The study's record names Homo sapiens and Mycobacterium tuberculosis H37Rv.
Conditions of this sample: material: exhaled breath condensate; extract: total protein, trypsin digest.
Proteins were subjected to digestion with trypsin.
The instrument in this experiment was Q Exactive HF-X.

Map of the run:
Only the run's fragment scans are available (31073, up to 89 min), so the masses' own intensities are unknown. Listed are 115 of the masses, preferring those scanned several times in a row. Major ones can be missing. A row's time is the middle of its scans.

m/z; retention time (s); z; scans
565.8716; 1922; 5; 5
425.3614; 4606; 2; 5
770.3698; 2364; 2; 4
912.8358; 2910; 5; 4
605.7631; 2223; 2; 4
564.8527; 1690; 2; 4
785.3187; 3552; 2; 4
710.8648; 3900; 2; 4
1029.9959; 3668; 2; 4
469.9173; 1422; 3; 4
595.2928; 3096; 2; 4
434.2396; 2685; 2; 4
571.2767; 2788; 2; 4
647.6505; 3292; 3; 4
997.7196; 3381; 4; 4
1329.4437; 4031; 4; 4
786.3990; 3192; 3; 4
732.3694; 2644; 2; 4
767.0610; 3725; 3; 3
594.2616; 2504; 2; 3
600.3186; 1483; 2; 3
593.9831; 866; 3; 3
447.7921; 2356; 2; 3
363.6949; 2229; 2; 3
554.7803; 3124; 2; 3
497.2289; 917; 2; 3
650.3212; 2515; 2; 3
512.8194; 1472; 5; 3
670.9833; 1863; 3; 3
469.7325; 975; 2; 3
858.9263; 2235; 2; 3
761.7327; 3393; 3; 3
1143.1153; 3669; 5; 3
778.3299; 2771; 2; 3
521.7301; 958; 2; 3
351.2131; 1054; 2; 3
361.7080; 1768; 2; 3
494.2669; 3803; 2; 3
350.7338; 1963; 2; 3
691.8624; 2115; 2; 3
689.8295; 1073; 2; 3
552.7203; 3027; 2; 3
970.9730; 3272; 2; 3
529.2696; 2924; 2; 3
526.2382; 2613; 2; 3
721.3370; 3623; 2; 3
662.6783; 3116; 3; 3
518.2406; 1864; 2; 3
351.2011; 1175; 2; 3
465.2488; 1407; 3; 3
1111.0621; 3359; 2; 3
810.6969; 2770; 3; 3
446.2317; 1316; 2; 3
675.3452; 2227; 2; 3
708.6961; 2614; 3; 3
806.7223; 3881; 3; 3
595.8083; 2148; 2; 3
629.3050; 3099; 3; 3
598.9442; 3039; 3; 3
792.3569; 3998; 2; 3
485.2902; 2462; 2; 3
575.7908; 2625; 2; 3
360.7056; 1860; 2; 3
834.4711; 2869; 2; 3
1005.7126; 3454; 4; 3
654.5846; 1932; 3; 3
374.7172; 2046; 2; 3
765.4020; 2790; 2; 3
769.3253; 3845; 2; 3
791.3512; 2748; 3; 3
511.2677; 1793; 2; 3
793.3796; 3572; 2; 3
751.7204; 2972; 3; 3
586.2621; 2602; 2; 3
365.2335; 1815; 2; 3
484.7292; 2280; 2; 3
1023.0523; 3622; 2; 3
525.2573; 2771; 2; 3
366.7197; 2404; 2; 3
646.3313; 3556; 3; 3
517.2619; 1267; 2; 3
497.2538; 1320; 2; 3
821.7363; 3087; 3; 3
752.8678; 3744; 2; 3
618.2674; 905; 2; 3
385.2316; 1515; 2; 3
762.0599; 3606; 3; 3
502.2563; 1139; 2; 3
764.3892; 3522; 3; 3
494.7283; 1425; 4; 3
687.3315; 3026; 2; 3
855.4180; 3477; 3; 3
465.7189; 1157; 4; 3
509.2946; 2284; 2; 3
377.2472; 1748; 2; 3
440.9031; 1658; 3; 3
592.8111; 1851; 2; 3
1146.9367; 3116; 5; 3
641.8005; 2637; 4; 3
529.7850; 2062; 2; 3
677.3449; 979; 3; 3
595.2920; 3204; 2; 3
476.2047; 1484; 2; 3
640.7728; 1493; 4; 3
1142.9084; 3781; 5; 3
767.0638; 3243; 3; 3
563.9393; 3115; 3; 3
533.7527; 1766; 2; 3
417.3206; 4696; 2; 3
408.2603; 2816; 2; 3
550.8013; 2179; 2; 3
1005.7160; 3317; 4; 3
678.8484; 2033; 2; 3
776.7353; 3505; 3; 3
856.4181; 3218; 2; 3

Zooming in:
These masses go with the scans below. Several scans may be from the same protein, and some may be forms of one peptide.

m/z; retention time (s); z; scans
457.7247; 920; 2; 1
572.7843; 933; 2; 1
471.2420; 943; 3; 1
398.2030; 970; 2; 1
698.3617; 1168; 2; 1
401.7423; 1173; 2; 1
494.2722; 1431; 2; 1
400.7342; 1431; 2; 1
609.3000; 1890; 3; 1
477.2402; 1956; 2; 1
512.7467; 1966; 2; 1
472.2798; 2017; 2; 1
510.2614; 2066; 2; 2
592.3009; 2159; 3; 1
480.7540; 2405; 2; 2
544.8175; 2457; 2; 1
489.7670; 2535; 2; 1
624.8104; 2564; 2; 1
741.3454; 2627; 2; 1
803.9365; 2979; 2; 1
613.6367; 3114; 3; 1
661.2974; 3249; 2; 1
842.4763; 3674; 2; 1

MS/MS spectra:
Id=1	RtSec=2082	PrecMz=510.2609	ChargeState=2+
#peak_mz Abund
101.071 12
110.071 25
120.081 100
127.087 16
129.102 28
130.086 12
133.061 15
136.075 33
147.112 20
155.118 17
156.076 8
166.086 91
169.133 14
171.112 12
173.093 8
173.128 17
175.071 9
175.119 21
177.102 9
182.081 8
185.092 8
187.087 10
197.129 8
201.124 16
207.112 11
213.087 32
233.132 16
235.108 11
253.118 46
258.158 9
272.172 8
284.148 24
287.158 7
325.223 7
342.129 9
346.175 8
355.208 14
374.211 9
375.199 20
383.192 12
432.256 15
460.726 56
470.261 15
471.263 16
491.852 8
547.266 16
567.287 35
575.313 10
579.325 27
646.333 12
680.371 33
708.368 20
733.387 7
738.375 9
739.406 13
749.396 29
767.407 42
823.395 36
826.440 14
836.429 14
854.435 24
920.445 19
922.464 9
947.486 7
Matched peaks: 120.081 = Imm-F | 169.133 = a2 | 175.119 = y1 | 197.129 = b2 | 342.129 = int PDE | 346.175 = y6-NH3²⁺ | 432.256 = y4 | 460.726 = y8²⁺ | 579.325 = y5 | 708.368 = y6 | 823.395 = y7 | 920.445 = y8
Proposed peptides: {"VPDEFGLSR": "99%"}

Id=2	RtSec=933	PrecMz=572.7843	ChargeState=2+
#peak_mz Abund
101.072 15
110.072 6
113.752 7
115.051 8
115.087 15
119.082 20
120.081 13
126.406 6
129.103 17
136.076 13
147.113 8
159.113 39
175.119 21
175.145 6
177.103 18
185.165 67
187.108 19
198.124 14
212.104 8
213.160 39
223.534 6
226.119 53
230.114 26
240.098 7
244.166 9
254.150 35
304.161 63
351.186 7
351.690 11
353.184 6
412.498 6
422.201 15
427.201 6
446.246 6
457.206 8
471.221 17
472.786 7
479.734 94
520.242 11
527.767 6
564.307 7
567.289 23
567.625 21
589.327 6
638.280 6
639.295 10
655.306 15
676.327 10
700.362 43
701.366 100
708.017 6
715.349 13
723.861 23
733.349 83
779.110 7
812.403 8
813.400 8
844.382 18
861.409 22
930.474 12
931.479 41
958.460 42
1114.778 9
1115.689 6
Matched peaks: 101.072 = Imm-Q | 159.113 = a2 | 175.119 = y1 | 187.108 = b2 | 304.161 = y2 | 422.201 = y8-H2O²⁺ | 471.221 = y9-NH3²⁺ | 479.734 = y9²⁺ | 520.242 = y4 | 676.327 = y6 | 733.349 = y7 | 844.382 = y8-NH3 | 861.409 = y8 | 958.460 = y9
Proposed peptides: {"SVPQGGVTDER": "99%"}

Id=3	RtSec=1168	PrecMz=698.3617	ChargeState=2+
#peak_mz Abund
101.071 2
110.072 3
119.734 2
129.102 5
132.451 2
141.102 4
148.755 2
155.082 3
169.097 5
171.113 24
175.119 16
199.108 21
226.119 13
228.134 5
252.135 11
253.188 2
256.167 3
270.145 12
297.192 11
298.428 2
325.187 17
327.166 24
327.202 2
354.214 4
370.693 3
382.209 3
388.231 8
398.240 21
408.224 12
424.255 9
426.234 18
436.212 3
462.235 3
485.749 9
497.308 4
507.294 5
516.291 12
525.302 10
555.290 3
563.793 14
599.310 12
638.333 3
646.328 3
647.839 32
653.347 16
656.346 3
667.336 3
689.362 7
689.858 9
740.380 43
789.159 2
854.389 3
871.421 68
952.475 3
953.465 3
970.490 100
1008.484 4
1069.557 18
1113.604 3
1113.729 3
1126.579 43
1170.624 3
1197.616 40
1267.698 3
Matched peaks: 101.071 = Imm-Q | 110.072 = Imm-H | 141.102 = int PA-CO | 169.097 = int PA | 171.113 = a2 | 175.119 = y1 | 199.108 = b2 | 226.119 = int PAG | 228.134 = int AGV | 252.135 = b3-H2O | 256.167 = int GVV | 270.145 = b3 | 325.187 = int PAGV | 327.166 = b4 | 327.202 = int AGVV | 370.693 = y6²⁺ | 388.231 = y3 | 398.240 = a5 | 408.224 = b5-H2O | 424.255 = int PAGVV | 426.234 = b5 | 436.212 = y7²⁺ | 485.749 = y8²⁺ | 497.308 = a6 | 507.294 = b6-H2O | 516.291 = y4 | 525.302 = b6 | 563.793 = y10²⁺ | 599.310 = y11²⁺ | 638.333 = b7-H2O | 647.839 = y12²⁺ | 653.347 = y5 | 656.346 = b7 | 689.362 = precursor-H2O²⁺ | 689.858 = precursor-H2O²⁺+i | 740.380 = y6 | 854.389 = y7-NH3 | 871.421 = y7 | 952.475 = y8-H2O | 953.465 = y8-NH3 | 970.490 = y8 | 1008.484 = b10 | 1069.557 = y9 | 1126.579 = y10 | 1197.616 = y11
Proposed peptides: {"TPAGVVMSHQNVR": "99%"}

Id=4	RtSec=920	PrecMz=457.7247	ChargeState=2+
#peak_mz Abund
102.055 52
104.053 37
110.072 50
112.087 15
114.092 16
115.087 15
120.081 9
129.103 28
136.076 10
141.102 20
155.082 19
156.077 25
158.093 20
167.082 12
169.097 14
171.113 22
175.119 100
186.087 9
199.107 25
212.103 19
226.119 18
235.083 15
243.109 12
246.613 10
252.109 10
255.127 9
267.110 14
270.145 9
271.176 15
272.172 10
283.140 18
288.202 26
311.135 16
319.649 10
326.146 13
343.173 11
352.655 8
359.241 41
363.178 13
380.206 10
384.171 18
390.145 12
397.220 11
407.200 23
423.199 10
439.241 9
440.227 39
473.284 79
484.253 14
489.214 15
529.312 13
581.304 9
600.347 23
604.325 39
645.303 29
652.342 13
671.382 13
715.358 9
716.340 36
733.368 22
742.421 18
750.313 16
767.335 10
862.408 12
Compared with scan 3, this peptide measures about 481.27 Da lighter. The peaks in common include scan 3's b2 and b3. Moved by the same mass, divided by the ion's charge: scan 3's y7 to 390.145 (y3 here), y8 to 489.214 (y4 here), y10 to 645.303 (y6 here), y11 to 716.340 (y7 here), y12²⁺ to 407.200 (y8²⁺ here).
Matched peaks: 104.053 = Imm-M | 110.072 = Imm-H | 156.077 = y1 | 171.113 = a2 | 199.107 = b2 | 226.119 = int PAG | 243.109 = y2 | 270.145 = b3 | 326.146 = y3-CH4SO | 390.145 = y3 | 407.200 = y8²⁺ | 489.214 = y4 | 581.304 = y6-CH4SO | 645.303 = y6 | 652.342 = y7-CH4SO | 716.340 = y7
Proposed peptides: {"TPAGVVM[Oxidation]SH": "99%"}

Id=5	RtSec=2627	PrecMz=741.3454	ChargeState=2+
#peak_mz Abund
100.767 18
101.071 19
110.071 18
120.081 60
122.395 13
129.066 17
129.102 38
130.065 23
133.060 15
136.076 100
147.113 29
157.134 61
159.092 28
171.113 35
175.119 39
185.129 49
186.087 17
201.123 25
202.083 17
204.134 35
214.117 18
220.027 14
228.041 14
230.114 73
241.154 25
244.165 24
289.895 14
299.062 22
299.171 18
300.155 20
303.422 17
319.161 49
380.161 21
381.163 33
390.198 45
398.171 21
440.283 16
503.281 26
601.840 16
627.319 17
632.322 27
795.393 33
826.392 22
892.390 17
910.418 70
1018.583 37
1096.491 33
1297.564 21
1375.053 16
Matched peaks: 129.102 = y1-H2O | 136.076 = Imm-Y | 147.113 = y1 | 157.134 = a2 | 159.092 = Imm-W | 185.129 = b2 | 186.087 = int AN | 202.083 = int NS | 204.134 = y2 | 299.171 = b3 | 300.155 = int LAD | 319.161 = y3 | 390.198 = y4 | 503.281 = y5 | 632.322 = y6 | 795.393 = y7 | 892.390 = y8-H2O | 910.418 = y8 | 1096.491 = y9 | 1297.564 = y11
Proposed peptides: {"LANSWDYELADGK": "90%"}

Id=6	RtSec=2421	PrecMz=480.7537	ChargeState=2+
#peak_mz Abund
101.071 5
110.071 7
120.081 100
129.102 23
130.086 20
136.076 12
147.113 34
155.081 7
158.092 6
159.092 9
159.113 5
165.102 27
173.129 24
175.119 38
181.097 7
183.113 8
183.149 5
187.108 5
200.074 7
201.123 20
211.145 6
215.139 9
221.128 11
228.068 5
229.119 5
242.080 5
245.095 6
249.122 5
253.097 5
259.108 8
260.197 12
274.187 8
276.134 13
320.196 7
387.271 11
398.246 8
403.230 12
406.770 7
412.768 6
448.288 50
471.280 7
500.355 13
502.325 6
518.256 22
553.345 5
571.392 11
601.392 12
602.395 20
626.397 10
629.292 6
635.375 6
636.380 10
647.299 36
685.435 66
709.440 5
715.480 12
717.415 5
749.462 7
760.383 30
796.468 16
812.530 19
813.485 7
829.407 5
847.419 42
Matched peaks: 158.092 = y1-NH3 | 173.129 = a2 | 175.119 = y1 | 183.113 = b2-H2O | 201.123 = b2 | 403.230 = y3 | 518.256 = y4 | 629.292 = y5-H2O | 647.299 = y5 | 760.383 = y6 | 829.407 = y7-H2O | 847.419 = y7
Proposed peptides: {"LSIEDLDR": "95%"}
Probable co-eluting peptide: FQNALLVR [z=2] - 274.187 = y2 | 276.134 = b2 | 387.271 = y3 | 500.355 = y4 | 571.392 = y5 | 685.435 = y6

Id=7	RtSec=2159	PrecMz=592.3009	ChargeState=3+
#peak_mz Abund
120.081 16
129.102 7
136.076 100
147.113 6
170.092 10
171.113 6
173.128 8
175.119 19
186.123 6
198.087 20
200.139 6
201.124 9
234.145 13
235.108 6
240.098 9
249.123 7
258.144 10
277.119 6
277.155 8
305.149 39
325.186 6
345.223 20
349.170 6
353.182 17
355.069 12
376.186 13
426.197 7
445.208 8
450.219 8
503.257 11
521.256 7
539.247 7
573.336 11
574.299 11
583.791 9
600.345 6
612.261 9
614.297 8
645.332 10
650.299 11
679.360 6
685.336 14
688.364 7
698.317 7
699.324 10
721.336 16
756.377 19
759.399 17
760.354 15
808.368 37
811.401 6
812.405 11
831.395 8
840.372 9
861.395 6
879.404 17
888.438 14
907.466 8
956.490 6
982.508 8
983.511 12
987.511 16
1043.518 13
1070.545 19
Matched peaks: 120.081 = Imm-F | 175.119 = y1 | 614.297 = y5 | 685.336 = y6 | 756.377 = y7 | 956.490 = y9 | 1043.518 = y10
Proposed peptides: {"GGGGSFVGISSIAASNTHR": "90%"}

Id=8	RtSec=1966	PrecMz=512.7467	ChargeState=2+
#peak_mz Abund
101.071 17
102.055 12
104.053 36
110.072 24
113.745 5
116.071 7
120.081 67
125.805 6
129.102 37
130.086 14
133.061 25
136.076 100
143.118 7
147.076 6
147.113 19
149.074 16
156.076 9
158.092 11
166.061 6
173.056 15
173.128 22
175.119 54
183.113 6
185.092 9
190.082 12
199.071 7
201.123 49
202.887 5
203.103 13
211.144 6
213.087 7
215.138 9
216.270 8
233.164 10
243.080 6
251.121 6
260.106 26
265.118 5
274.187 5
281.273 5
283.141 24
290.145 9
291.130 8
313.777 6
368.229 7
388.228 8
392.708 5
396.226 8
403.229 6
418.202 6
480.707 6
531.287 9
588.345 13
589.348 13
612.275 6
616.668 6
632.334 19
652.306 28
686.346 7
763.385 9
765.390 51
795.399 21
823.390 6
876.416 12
Matched peaks: 101.071 = Imm-Q | 104.053 = Imm-M | 120.081 = Imm-F | 158.092 = y1-NH3 | 175.119 = y1 | 243.080 = b2-NH3 | 260.106 = b2 | 283.141 = y4²⁺ | 290.145 = y2 | 418.202 = y3 | 652.306 = y5 | 765.390 = y6 | 876.416 = y7-NH3
Proposed peptides: {"MQLSFQDR": "95%"}

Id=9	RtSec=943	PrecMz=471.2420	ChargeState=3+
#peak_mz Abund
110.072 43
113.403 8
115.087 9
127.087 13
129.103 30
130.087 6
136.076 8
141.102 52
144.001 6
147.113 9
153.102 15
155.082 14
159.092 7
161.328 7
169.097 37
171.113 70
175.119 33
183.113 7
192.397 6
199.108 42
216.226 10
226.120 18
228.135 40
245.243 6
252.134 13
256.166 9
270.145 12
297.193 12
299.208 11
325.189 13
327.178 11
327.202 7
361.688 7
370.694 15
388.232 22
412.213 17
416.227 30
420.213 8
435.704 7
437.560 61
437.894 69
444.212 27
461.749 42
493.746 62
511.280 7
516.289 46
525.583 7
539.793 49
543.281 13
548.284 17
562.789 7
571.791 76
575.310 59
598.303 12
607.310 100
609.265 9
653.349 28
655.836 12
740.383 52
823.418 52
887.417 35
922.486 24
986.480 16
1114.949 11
Compared with scan 3, the neutral mass is about 16.00 Da heavier. Recurring here: scan 3's b2, b3, y1, y3, y4, y5, y6 and y6²⁺. Shifted by that mass, divided by the ion's charge: that scan's y7 to 887.417, y7²⁺ to 444.212, y8 to 986.480, y8²⁺ to 493.746, y10²⁺ to 571.791.
Matched peaks: 110.072 = Imm-H | 141.102 = int PA-CO | 169.097 = int PA | 171.113 = a2 | 175.119 = y1 | 199.108 = b2 | 226.120 = int PAG | 228.135 = int AGV | 252.134 = b3-H2O | 256.166 = int GVV | 270.145 = b3 | 325.189 = int PAGV | 327.178 = y5²⁺ | 327.202 = int AGVV | 361.688 = y6-H2O²⁺ | 370.694 = y6²⁺ | 388.232 = y3 | 412.213 = y7-CH4SO²⁺ | 437.560 = y12³⁺ | 437.894 = y12³⁺+i | 444.212 = y7²⁺ | 461.749 = y8-CH4SO²⁺ | 493.746 = y8²⁺ | 511.280 = y9-CH4SO²⁺ | 516.289 = y4 | 539.793 = y10-CH4SO²⁺ | 543.281 = y9²⁺ | 562.789 = y10-H2O²⁺ | 571.791 = y10²⁺ | 575.310 = y11-CH4SO²⁺ | 598.303 = y11-H2O²⁺ | 607.310 = y11²⁺ | 653.349 = y5 | 655.836 = y12²⁺ | 740.383 = y6 | 823.418 = y7-CH4SO | 887.417 = y7 | 922.486 = y8-CH4SO | 986.480 = y8
Proposed peptides: {"TPAGVVM[Oxidation]SHQNVR": "99%"}

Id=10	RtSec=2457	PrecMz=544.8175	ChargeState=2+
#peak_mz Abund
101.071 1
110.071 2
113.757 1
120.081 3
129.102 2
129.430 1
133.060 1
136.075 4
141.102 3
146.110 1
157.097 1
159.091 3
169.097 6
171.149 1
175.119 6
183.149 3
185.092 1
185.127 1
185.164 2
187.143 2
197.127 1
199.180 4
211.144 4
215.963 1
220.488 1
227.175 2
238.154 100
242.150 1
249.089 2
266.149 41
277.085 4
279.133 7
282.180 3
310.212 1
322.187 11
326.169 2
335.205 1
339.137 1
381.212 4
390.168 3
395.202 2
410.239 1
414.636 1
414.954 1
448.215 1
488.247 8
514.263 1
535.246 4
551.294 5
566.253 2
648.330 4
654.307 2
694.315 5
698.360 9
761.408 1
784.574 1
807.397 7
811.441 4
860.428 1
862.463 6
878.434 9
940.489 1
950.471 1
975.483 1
Matched peaks: 175.119 = y1 | 199.180 = a2 | 227.175 = b2 | 310.212 = b3-H2O | 381.212 = y7²⁺ | 448.215 = y4 | 535.246 = y5 | 648.330 = y6 | 761.408 = y7 | 862.463 = y8
Proposed peptides: {"ILTILSGSER": "85%", "another sequence or form": "15%"}

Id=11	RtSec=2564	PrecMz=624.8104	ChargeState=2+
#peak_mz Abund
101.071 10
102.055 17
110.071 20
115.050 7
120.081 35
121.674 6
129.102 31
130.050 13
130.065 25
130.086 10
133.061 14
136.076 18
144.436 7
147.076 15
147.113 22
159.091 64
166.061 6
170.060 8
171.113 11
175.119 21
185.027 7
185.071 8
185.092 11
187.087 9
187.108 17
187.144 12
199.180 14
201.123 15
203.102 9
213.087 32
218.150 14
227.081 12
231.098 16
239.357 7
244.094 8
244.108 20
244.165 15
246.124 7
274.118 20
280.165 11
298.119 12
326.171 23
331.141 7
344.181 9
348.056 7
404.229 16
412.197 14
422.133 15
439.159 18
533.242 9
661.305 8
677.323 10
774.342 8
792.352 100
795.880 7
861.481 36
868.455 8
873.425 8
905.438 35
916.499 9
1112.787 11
Matched peaks: 102.055 = a1 | 129.102 = y1-H2O | 130.086 = y1-NH3 | 147.113 = y1 | 159.091 = Imm-W | 201.123 = y2-NH3 | 203.102 = a2 | 213.087 = b2-H2O | 218.150 = y2 | 231.098 = b2 | 326.171 = b3-H2O | 344.181 = b3 | 404.229 = y3 | 677.323 = y6 | 774.342 = y7-H2O | 792.352 = y7 | 905.438 = y8
Proposed peptides: {"ETLIDGTDWAK": "99%"}

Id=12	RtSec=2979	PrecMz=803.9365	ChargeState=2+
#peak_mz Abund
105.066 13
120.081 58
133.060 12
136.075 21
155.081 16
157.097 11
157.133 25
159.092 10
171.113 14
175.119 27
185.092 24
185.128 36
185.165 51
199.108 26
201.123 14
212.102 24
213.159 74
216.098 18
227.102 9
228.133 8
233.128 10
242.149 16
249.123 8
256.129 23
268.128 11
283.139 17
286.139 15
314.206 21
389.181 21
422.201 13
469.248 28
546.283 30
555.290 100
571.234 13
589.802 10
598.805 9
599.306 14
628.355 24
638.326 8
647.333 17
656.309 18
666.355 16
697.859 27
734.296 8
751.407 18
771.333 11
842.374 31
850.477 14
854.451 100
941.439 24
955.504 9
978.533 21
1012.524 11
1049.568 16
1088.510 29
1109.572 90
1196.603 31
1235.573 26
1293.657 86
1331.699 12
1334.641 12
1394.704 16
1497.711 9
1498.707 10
Matched peaks: 155.081 = int PG | 157.097 = int PS-CO | 159.092 = Imm-W | 171.113 = int TP-CO | 175.119 = y1 | 185.092 = int PS | 185.165 = a2 | 199.108 = int TP | 201.123 = int VT | 213.159 = b2 | 227.102 = int PE | 256.129 = int PGT | 268.128 = int TPS-H2O | 286.139 = int TPS | 314.206 = b3 | 469.248 = y8-H2O²⁺ | 546.283 = y10-H2O²⁺ | 555.290 = y10²⁺ | 589.802 = y11-H2O²⁺ | 598.805 = y11²⁺ | 599.306 = y11²⁺+i | 628.355 = y5 | 638.326 = y12-H2O²⁺ | 647.333 = y12²⁺ | 697.859 = y13²⁺ | 854.451 = y7 | 955.504 = y8 | 1012.524 = y9 | 1109.572 = y10 | 1196.603 = y11 | 1293.657 = y12 | 1394.704 = y13
Proposed peptides: {"IVTPSPGTPEGPWLR": "99%"}

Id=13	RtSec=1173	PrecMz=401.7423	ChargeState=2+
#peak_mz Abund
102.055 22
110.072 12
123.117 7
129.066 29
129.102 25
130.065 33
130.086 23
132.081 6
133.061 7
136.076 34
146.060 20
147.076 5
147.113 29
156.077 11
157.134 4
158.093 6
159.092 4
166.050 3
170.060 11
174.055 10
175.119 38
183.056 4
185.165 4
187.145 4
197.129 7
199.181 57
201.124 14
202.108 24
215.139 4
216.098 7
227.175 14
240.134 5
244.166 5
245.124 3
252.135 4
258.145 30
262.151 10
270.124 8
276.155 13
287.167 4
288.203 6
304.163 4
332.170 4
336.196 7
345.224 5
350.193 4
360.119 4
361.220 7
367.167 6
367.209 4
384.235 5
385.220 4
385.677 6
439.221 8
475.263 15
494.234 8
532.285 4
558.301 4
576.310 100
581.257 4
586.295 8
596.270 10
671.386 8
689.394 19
Matched peaks: 158.093 = y1-NH3 | 175.119 = y1 | 199.181 = a2 | 227.175 = b2 | 245.124 = y2-NH3 | 262.151 = y2 | 336.196 = y6-H2O²⁺ | 361.220 = y3 | 475.263 = y4 | 558.301 = y5-H2O | 576.310 = y5 | 671.386 = y6-H2O | 689.394 = y6
Proposed peptides: {"LLTNVSR": "95%"}

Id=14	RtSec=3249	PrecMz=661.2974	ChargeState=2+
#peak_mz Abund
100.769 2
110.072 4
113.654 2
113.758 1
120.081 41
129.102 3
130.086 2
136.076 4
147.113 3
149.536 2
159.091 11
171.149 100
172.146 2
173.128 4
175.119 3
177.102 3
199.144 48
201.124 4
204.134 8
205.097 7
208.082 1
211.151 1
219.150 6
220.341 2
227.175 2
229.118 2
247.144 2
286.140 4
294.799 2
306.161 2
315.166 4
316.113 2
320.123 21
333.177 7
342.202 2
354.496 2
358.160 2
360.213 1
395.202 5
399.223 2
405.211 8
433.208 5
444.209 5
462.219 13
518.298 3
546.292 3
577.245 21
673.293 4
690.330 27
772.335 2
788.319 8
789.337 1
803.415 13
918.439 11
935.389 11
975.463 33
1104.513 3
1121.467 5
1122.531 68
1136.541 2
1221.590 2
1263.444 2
Matched peaks: 120.081 = Imm-F | 136.076 = Imm-Y | 159.091 = Imm-W | 173.128 = a2 | 175.119 = y1 | 201.124 = b2 | 395.202 = y3 | 673.293 = y5 | 788.319 = y6 | 935.389 = y7 | 1121.467 = y8
Proposed peptides: {"VTWFDYDGYR": "85%", "another sequence or form": "15%"}
Probable co-eluting peptide: VVFGDILDEEGK [z=2] - 147.113 = y1 | 199.144 = b2 | 204.134 = y2 | 333.177 = y3 | 462.219 = y4 | 577.245 = y5 | 690.330 = y6 | 803.415 = y7 | 918.439 = y8 | 975.463 = y9 | 1122.531 = y10 | 1221.590 = y11

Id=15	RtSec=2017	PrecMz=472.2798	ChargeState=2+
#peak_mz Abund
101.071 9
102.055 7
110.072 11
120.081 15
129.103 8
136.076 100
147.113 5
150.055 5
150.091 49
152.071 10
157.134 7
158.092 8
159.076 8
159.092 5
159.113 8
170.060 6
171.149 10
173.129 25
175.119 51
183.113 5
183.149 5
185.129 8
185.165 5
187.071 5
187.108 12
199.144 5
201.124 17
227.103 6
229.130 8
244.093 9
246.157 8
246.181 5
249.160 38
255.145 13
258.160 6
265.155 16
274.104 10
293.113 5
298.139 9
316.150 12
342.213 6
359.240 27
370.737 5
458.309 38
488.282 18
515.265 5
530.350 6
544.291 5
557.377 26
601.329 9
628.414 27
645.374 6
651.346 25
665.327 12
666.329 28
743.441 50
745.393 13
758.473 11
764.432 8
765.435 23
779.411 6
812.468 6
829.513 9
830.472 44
Matched peaks: 158.092 = y1-NH3 | 173.129 = a2 | 175.119 = y1 | 183.113 = b2-H2O | 201.124 = b2 | 274.104 = int SDA | 298.139 = b3-H2O | 316.150 = b3 | 342.213 = y3-NH3 | 359.240 = y3 | 458.309 = y4 | 557.377 = y5 | 628.414 = y6 | 743.441 = y7 | 812.468 = y8-H2O | 830.472 = y8
Proposed peptides: {"LSDAVVALR": "90%"}

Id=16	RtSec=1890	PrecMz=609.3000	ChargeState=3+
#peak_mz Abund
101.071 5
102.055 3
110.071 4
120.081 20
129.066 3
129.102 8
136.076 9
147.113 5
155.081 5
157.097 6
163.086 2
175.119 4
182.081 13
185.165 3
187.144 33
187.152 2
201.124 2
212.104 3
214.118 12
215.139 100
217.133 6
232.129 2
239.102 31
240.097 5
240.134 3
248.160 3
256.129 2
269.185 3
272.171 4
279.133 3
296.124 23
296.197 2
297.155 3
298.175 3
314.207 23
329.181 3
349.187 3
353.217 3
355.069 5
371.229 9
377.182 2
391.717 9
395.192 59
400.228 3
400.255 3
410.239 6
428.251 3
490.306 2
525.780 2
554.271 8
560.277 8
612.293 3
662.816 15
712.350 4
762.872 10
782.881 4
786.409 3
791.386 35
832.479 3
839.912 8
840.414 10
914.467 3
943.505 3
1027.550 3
Matched peaks: 101.071 = Imm-Q | 102.055 = Imm-E | 120.081 = Imm-F | 136.076 = Imm-Y | 175.119 = y1 | 217.133 = a2 | 256.129 = int PGT | 272.171 = y2 | 391.717 = y6²⁺ | 400.228 = y3 | 560.277 = y14³⁺ | 612.293 = y9²⁺ | 662.816 = y10²⁺ | 712.350 = y11²⁺ | 762.872 = y12²⁺ | 791.386 = y13²⁺ | 839.912 = y14²⁺ | 840.414 = y14²⁺+i
Proposed peptides: {"FPGTVTYYDRPEQPR": "99%"}

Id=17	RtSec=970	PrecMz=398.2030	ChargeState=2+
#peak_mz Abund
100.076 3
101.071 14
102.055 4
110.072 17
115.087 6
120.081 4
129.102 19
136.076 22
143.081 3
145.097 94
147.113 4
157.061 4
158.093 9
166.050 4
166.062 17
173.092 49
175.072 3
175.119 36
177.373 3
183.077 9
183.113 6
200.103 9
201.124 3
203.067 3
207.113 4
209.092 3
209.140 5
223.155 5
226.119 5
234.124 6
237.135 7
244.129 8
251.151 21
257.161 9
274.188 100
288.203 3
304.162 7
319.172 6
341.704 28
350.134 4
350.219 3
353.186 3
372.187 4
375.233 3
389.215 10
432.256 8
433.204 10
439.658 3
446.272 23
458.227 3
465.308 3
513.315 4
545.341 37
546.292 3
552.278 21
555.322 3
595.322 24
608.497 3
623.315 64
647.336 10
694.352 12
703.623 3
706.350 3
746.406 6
Matched peaks: 115.087 = int AA-CO | 136.076 = Imm-Y | 143.081 = int AA | 145.097 = a2 | 158.093 = y1-NH3 | 173.092 = b2 | 175.119 = y1 | 226.119 = b3-H2O | 244.129 = b3 | 257.161 = y2-NH3 | 274.188 = y2 | 350.134 = int AYD | 372.187 = y3-NH3 | 389.215 = y3 | 552.278 = y4 | 623.315 = y5 | 694.352 = y6
Proposed peptides: {"TAAYDVR": "99%"}
Probable co-eluting peptide: IHVATVR [z=2] - 251.151 = b2 | 350.219 = b3 | 375.233 = y3 | 446.272 = y4 | 545.341 = y5

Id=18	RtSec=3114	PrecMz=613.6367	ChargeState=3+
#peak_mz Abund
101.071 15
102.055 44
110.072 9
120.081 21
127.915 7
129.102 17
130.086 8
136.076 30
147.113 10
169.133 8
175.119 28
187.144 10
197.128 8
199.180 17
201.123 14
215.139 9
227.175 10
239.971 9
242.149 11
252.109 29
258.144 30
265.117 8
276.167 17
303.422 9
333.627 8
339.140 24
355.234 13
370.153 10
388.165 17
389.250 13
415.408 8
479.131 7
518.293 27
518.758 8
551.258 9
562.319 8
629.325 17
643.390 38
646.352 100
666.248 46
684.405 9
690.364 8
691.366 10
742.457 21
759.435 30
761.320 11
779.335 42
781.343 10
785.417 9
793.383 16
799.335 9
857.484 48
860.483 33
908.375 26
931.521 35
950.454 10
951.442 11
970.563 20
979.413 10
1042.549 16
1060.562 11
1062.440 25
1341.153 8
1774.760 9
Matched peaks: 101.071 = Imm-Q | 102.055 = Imm-E | 110.072 = Imm-H | 175.119 = y1 | 187.144 = int TI-CO | 197.128 = int TI-H2O | 215.139 = int TI | 242.149 = int IQ | 252.109 = b2 | 276.167 = y2 | 333.627 = b6²⁺ | 339.140 = b3 | 389.250 = y3 | 518.293 = y4 | 629.325 = y5-NH3 | 646.352 = y5 | 666.248 = b6 | 759.435 = y6 | 761.320 = b7-H2O | 779.335 = b7 | 860.483 = y7 | 908.375 = b8 | 931.521 = y8 | 979.413 = b9 | 1042.549 = y9-H2O | 1060.562 = y9 | 1062.440 = b10-H2O
Proposed peptides: {"NHSPDDIEATIQEITR": "99%"}

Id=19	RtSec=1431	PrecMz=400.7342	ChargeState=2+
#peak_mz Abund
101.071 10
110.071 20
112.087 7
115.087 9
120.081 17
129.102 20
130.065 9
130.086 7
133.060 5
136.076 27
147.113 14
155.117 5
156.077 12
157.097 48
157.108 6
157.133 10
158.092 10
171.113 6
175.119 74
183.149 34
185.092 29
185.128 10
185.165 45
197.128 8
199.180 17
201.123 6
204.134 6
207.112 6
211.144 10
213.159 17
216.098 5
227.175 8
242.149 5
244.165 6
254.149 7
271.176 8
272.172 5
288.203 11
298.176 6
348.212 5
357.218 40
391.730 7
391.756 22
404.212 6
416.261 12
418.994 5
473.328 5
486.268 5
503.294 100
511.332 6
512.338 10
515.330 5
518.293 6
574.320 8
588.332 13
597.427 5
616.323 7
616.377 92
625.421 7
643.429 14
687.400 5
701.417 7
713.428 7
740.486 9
Matched peaks: 101.071 = Imm-Q | 112.087 = Imm-R-NH3 | 157.097 = a2 | 157.108 = y1-H2O | 158.092 = y1-NH3 | 175.119 = y1 | 183.149 = int PL-CO | 185.092 = b2 | 201.123 = int LS | 211.144 = int PL | 216.098 = int SQ | 242.149 = int QL | 271.176 = y2-NH3 | 288.203 = y2 | 298.176 = b3 | 348.212 = y6-H2O²⁺ | 357.218 = y6²⁺ | 391.730 = precursor-H2O²⁺ | 416.261 = y3 | 486.268 = y4-NH3 | 503.294 = y4 | 616.377 = y5 | 713.428 = y6
Proposed peptides: {"SPLSQLR": "99%"}

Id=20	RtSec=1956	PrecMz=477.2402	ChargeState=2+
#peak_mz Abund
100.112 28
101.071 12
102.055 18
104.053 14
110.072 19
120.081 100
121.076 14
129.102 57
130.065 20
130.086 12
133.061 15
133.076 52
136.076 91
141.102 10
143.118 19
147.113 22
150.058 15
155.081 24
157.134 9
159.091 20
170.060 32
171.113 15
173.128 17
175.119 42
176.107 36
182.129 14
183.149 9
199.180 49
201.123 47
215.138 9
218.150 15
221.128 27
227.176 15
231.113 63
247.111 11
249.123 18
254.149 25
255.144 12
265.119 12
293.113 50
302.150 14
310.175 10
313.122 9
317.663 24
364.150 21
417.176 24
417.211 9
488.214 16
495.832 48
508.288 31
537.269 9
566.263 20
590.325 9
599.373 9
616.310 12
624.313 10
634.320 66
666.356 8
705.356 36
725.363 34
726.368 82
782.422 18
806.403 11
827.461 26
Matched peaks: 120.081 = Imm-F | 129.102 = y1-H2O | 130.086 = y1-NH3 | 147.113 = y1 | 201.123 = y2-NH3 | 218.150 = y2 | 221.128 = a2 | 231.113 = b2-H2O | 249.123 = b2 | 302.150 = b3-H2O | 317.663 = y6²⁺ | 417.176 = int PGFD | 417.211 = b4 | 488.214 = int PGFDA | 537.269 = y5 | 616.310 = y6-H2O | 634.320 = y6 | 705.356 = y7 | 806.403 = y8
Proposed peptides: {"FTAPGFDAK": "99%"}

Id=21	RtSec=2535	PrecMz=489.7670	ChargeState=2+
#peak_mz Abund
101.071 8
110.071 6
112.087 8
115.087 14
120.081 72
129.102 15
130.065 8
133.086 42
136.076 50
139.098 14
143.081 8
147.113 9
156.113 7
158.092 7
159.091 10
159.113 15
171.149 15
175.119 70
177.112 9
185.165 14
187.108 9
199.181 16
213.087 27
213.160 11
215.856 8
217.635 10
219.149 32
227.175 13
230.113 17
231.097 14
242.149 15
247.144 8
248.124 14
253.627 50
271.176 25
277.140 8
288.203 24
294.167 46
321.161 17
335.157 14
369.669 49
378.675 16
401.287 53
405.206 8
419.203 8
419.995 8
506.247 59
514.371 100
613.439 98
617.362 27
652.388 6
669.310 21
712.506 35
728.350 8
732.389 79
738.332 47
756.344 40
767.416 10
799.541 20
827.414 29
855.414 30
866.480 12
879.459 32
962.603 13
Matched peaks: 112.087 = Imm-R-NH3 | 120.081 = Imm-F | 158.092 = y1-NH3 | 175.119 = y1 | 219.149 = a2 | 247.144 = b2 | 271.176 = y2-NH3 | 288.203 = y2 | 617.362 = y5 | 732.389 = y6 | 879.459 = y7
Proposed peptides: {"VFDELSIR": "98%"}
Probable co-eluting peptide: RHPDYSVVLLLR [z=3] - 294.167 = b2 | 401.287 = y3 | 506.247 = b4 | 514.371 = y4 | 613.439 = y5 | 669.310 = b5 | 712.506 = y6 | 756.344 = b6 | 799.541 = y7 | 855.414 = b7 | 962.603 = y8

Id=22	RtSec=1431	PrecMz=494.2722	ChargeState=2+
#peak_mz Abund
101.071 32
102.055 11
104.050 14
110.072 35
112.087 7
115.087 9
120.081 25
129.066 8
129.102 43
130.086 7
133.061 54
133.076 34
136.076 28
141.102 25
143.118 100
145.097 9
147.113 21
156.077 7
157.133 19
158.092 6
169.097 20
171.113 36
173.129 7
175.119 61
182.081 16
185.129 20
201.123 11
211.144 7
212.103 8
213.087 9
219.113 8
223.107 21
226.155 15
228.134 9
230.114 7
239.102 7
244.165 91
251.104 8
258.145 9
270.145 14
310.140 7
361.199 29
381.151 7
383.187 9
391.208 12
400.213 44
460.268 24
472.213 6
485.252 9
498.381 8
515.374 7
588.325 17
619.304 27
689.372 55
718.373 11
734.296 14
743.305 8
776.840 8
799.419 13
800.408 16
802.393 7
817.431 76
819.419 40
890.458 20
Matched peaks: 101.071 = Imm-Q | 112.087 = Imm-R-NH3 | 143.118 = a2 | 158.092 = y1-NH3 | 171.113 = b2 | 175.119 = y1 | 361.199 = y2 | 460.268 = y3 | 588.325 = y4 | 689.372 = y5 | 799.419 = y6-H2O | 800.408 = y6-NH3 | 817.431 = y6
Proposed peptides: {"AVQTQVWR": "99%"}

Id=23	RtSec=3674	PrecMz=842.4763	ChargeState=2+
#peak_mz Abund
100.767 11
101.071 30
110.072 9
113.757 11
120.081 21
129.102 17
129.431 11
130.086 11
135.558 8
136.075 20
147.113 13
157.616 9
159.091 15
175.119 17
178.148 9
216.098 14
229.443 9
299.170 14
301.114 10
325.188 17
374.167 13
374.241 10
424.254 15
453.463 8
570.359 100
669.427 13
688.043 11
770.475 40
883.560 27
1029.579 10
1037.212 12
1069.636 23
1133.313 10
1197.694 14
Matched peaks: 101.071 = Imm-Q | 129.102 = y1-H2O | 130.086 = y1-NH3 | 147.113 = y1 | 159.091 = Imm-W | 216.098 = int SQ | 299.170 = int QGL | 325.188 = int PVQ | 374.167 = b4 | 374.241 = y3 | 424.254 = int VPVQ | 570.359 = y5 | 669.427 = y6 | 770.475 = y7 | 883.560 = y8 | 1069.636 = y9 | 1197.694 = y10
Proposed peptides: {"TSQGLQWITVPVQVK": "99%"}

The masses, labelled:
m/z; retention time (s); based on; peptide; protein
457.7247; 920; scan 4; TPAGVVM[Oxidation]SH; fadD28
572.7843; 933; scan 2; SVPQGGVTDER; fadD28
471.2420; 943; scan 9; TPAGVVM[Oxidation]SHQNVR; fadD28
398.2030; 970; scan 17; TAAYDVR; Possible exported protein (P96923)
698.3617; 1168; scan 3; TPAGVVMSHQNVR; fadD28
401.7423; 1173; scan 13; LLTNVSR; fumC
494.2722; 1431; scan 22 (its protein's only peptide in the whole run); AVQTQVWR; stf0 (rests on one peptide)
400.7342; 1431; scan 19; SPLSQLR; argC
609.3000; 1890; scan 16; FPGTVTYYDRPEQPR; Possible exported protein (P96923)
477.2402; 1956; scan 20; FTAPGFDAK; Probable conserved membrane protein (O06311)
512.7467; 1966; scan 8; MQLSFQDR; Glucose 1-dehydrogenase (A0ABD4Q838)
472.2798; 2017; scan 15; LSDAVVALR; Conserved protein (O05899)
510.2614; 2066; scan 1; VPDEFGLSR; Conserved protein (O05899)
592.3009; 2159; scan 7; GGGGSFVGISSIAASNTHR; Glucose 1-dehydrogenase (A0ABD4Q838)
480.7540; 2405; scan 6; LSIEDLDR; fumC
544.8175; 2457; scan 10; ILTILSGSER; fadD28
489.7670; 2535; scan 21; VFDELSIR; Rv1507c
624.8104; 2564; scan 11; ETLIDGTDWAK; Rv1507c
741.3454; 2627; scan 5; LANSWDYELADGK; Rv1507c
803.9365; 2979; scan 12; IVTPSPGTPEGPWLR; fadD28
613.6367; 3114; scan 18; NHSPDDIEATIQEITR; fadD28 (or a close relative)
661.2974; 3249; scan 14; VTWFDYDGYR; Rv1507c
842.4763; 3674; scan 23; TSQGLQWITVPVQVK; Rv1507c

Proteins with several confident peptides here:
- Scans 1 and 15: 2 peptides of Conserved protein (Rv3256c, O05899, Mycobacterium tuberculosis). These scans cover residues 155-163 and 253-261 of its 346 residues.
- Scans 2, 3, 4, 9, 10, 12 and 18: 6 peptides of Long-chain-fatty-acid--AMP ligase FadD28 (fadD28, P9WQ59, Mycobacterium tuberculosis). These scans cover residues 93-103, 177-189, 293-302, 429-443 and 471-486 of its 580 residues. 1 of the peptides could also come from a close relative.
- Scans 5, 11, 14, 21 and 23: 5 peptides of Uncharacterized protein Rv1507c (Rv1507c, P9WLW5, Mycobacterium tuberculosis). These scans cover residues 48-62, 71-81, 137-149 and 179-196 of its 231 residues.
- Scans 6 and 13: 2 peptides of Fumarate hydratase class II (fumC, P9WN93, Mycobacterium tuberculosis). These scans cover residues 375-381 and 449-456 of its 474 residues.
- Scans 7 and 8: 2 peptides of Glucose 1-dehydrogenase (J8J21_17585, A0ABD4Q838, Mycobacterium tuberculosis). These scans cover residues 1-8 and 135-153 of its 276 residues.
- Scans 16 and 17: 2 peptides of Possible exported protein (Rv0633c, P96923, Mycobacterium tuberculosis). These scans cover residues 85-91 and 152-166 of its 279 residues.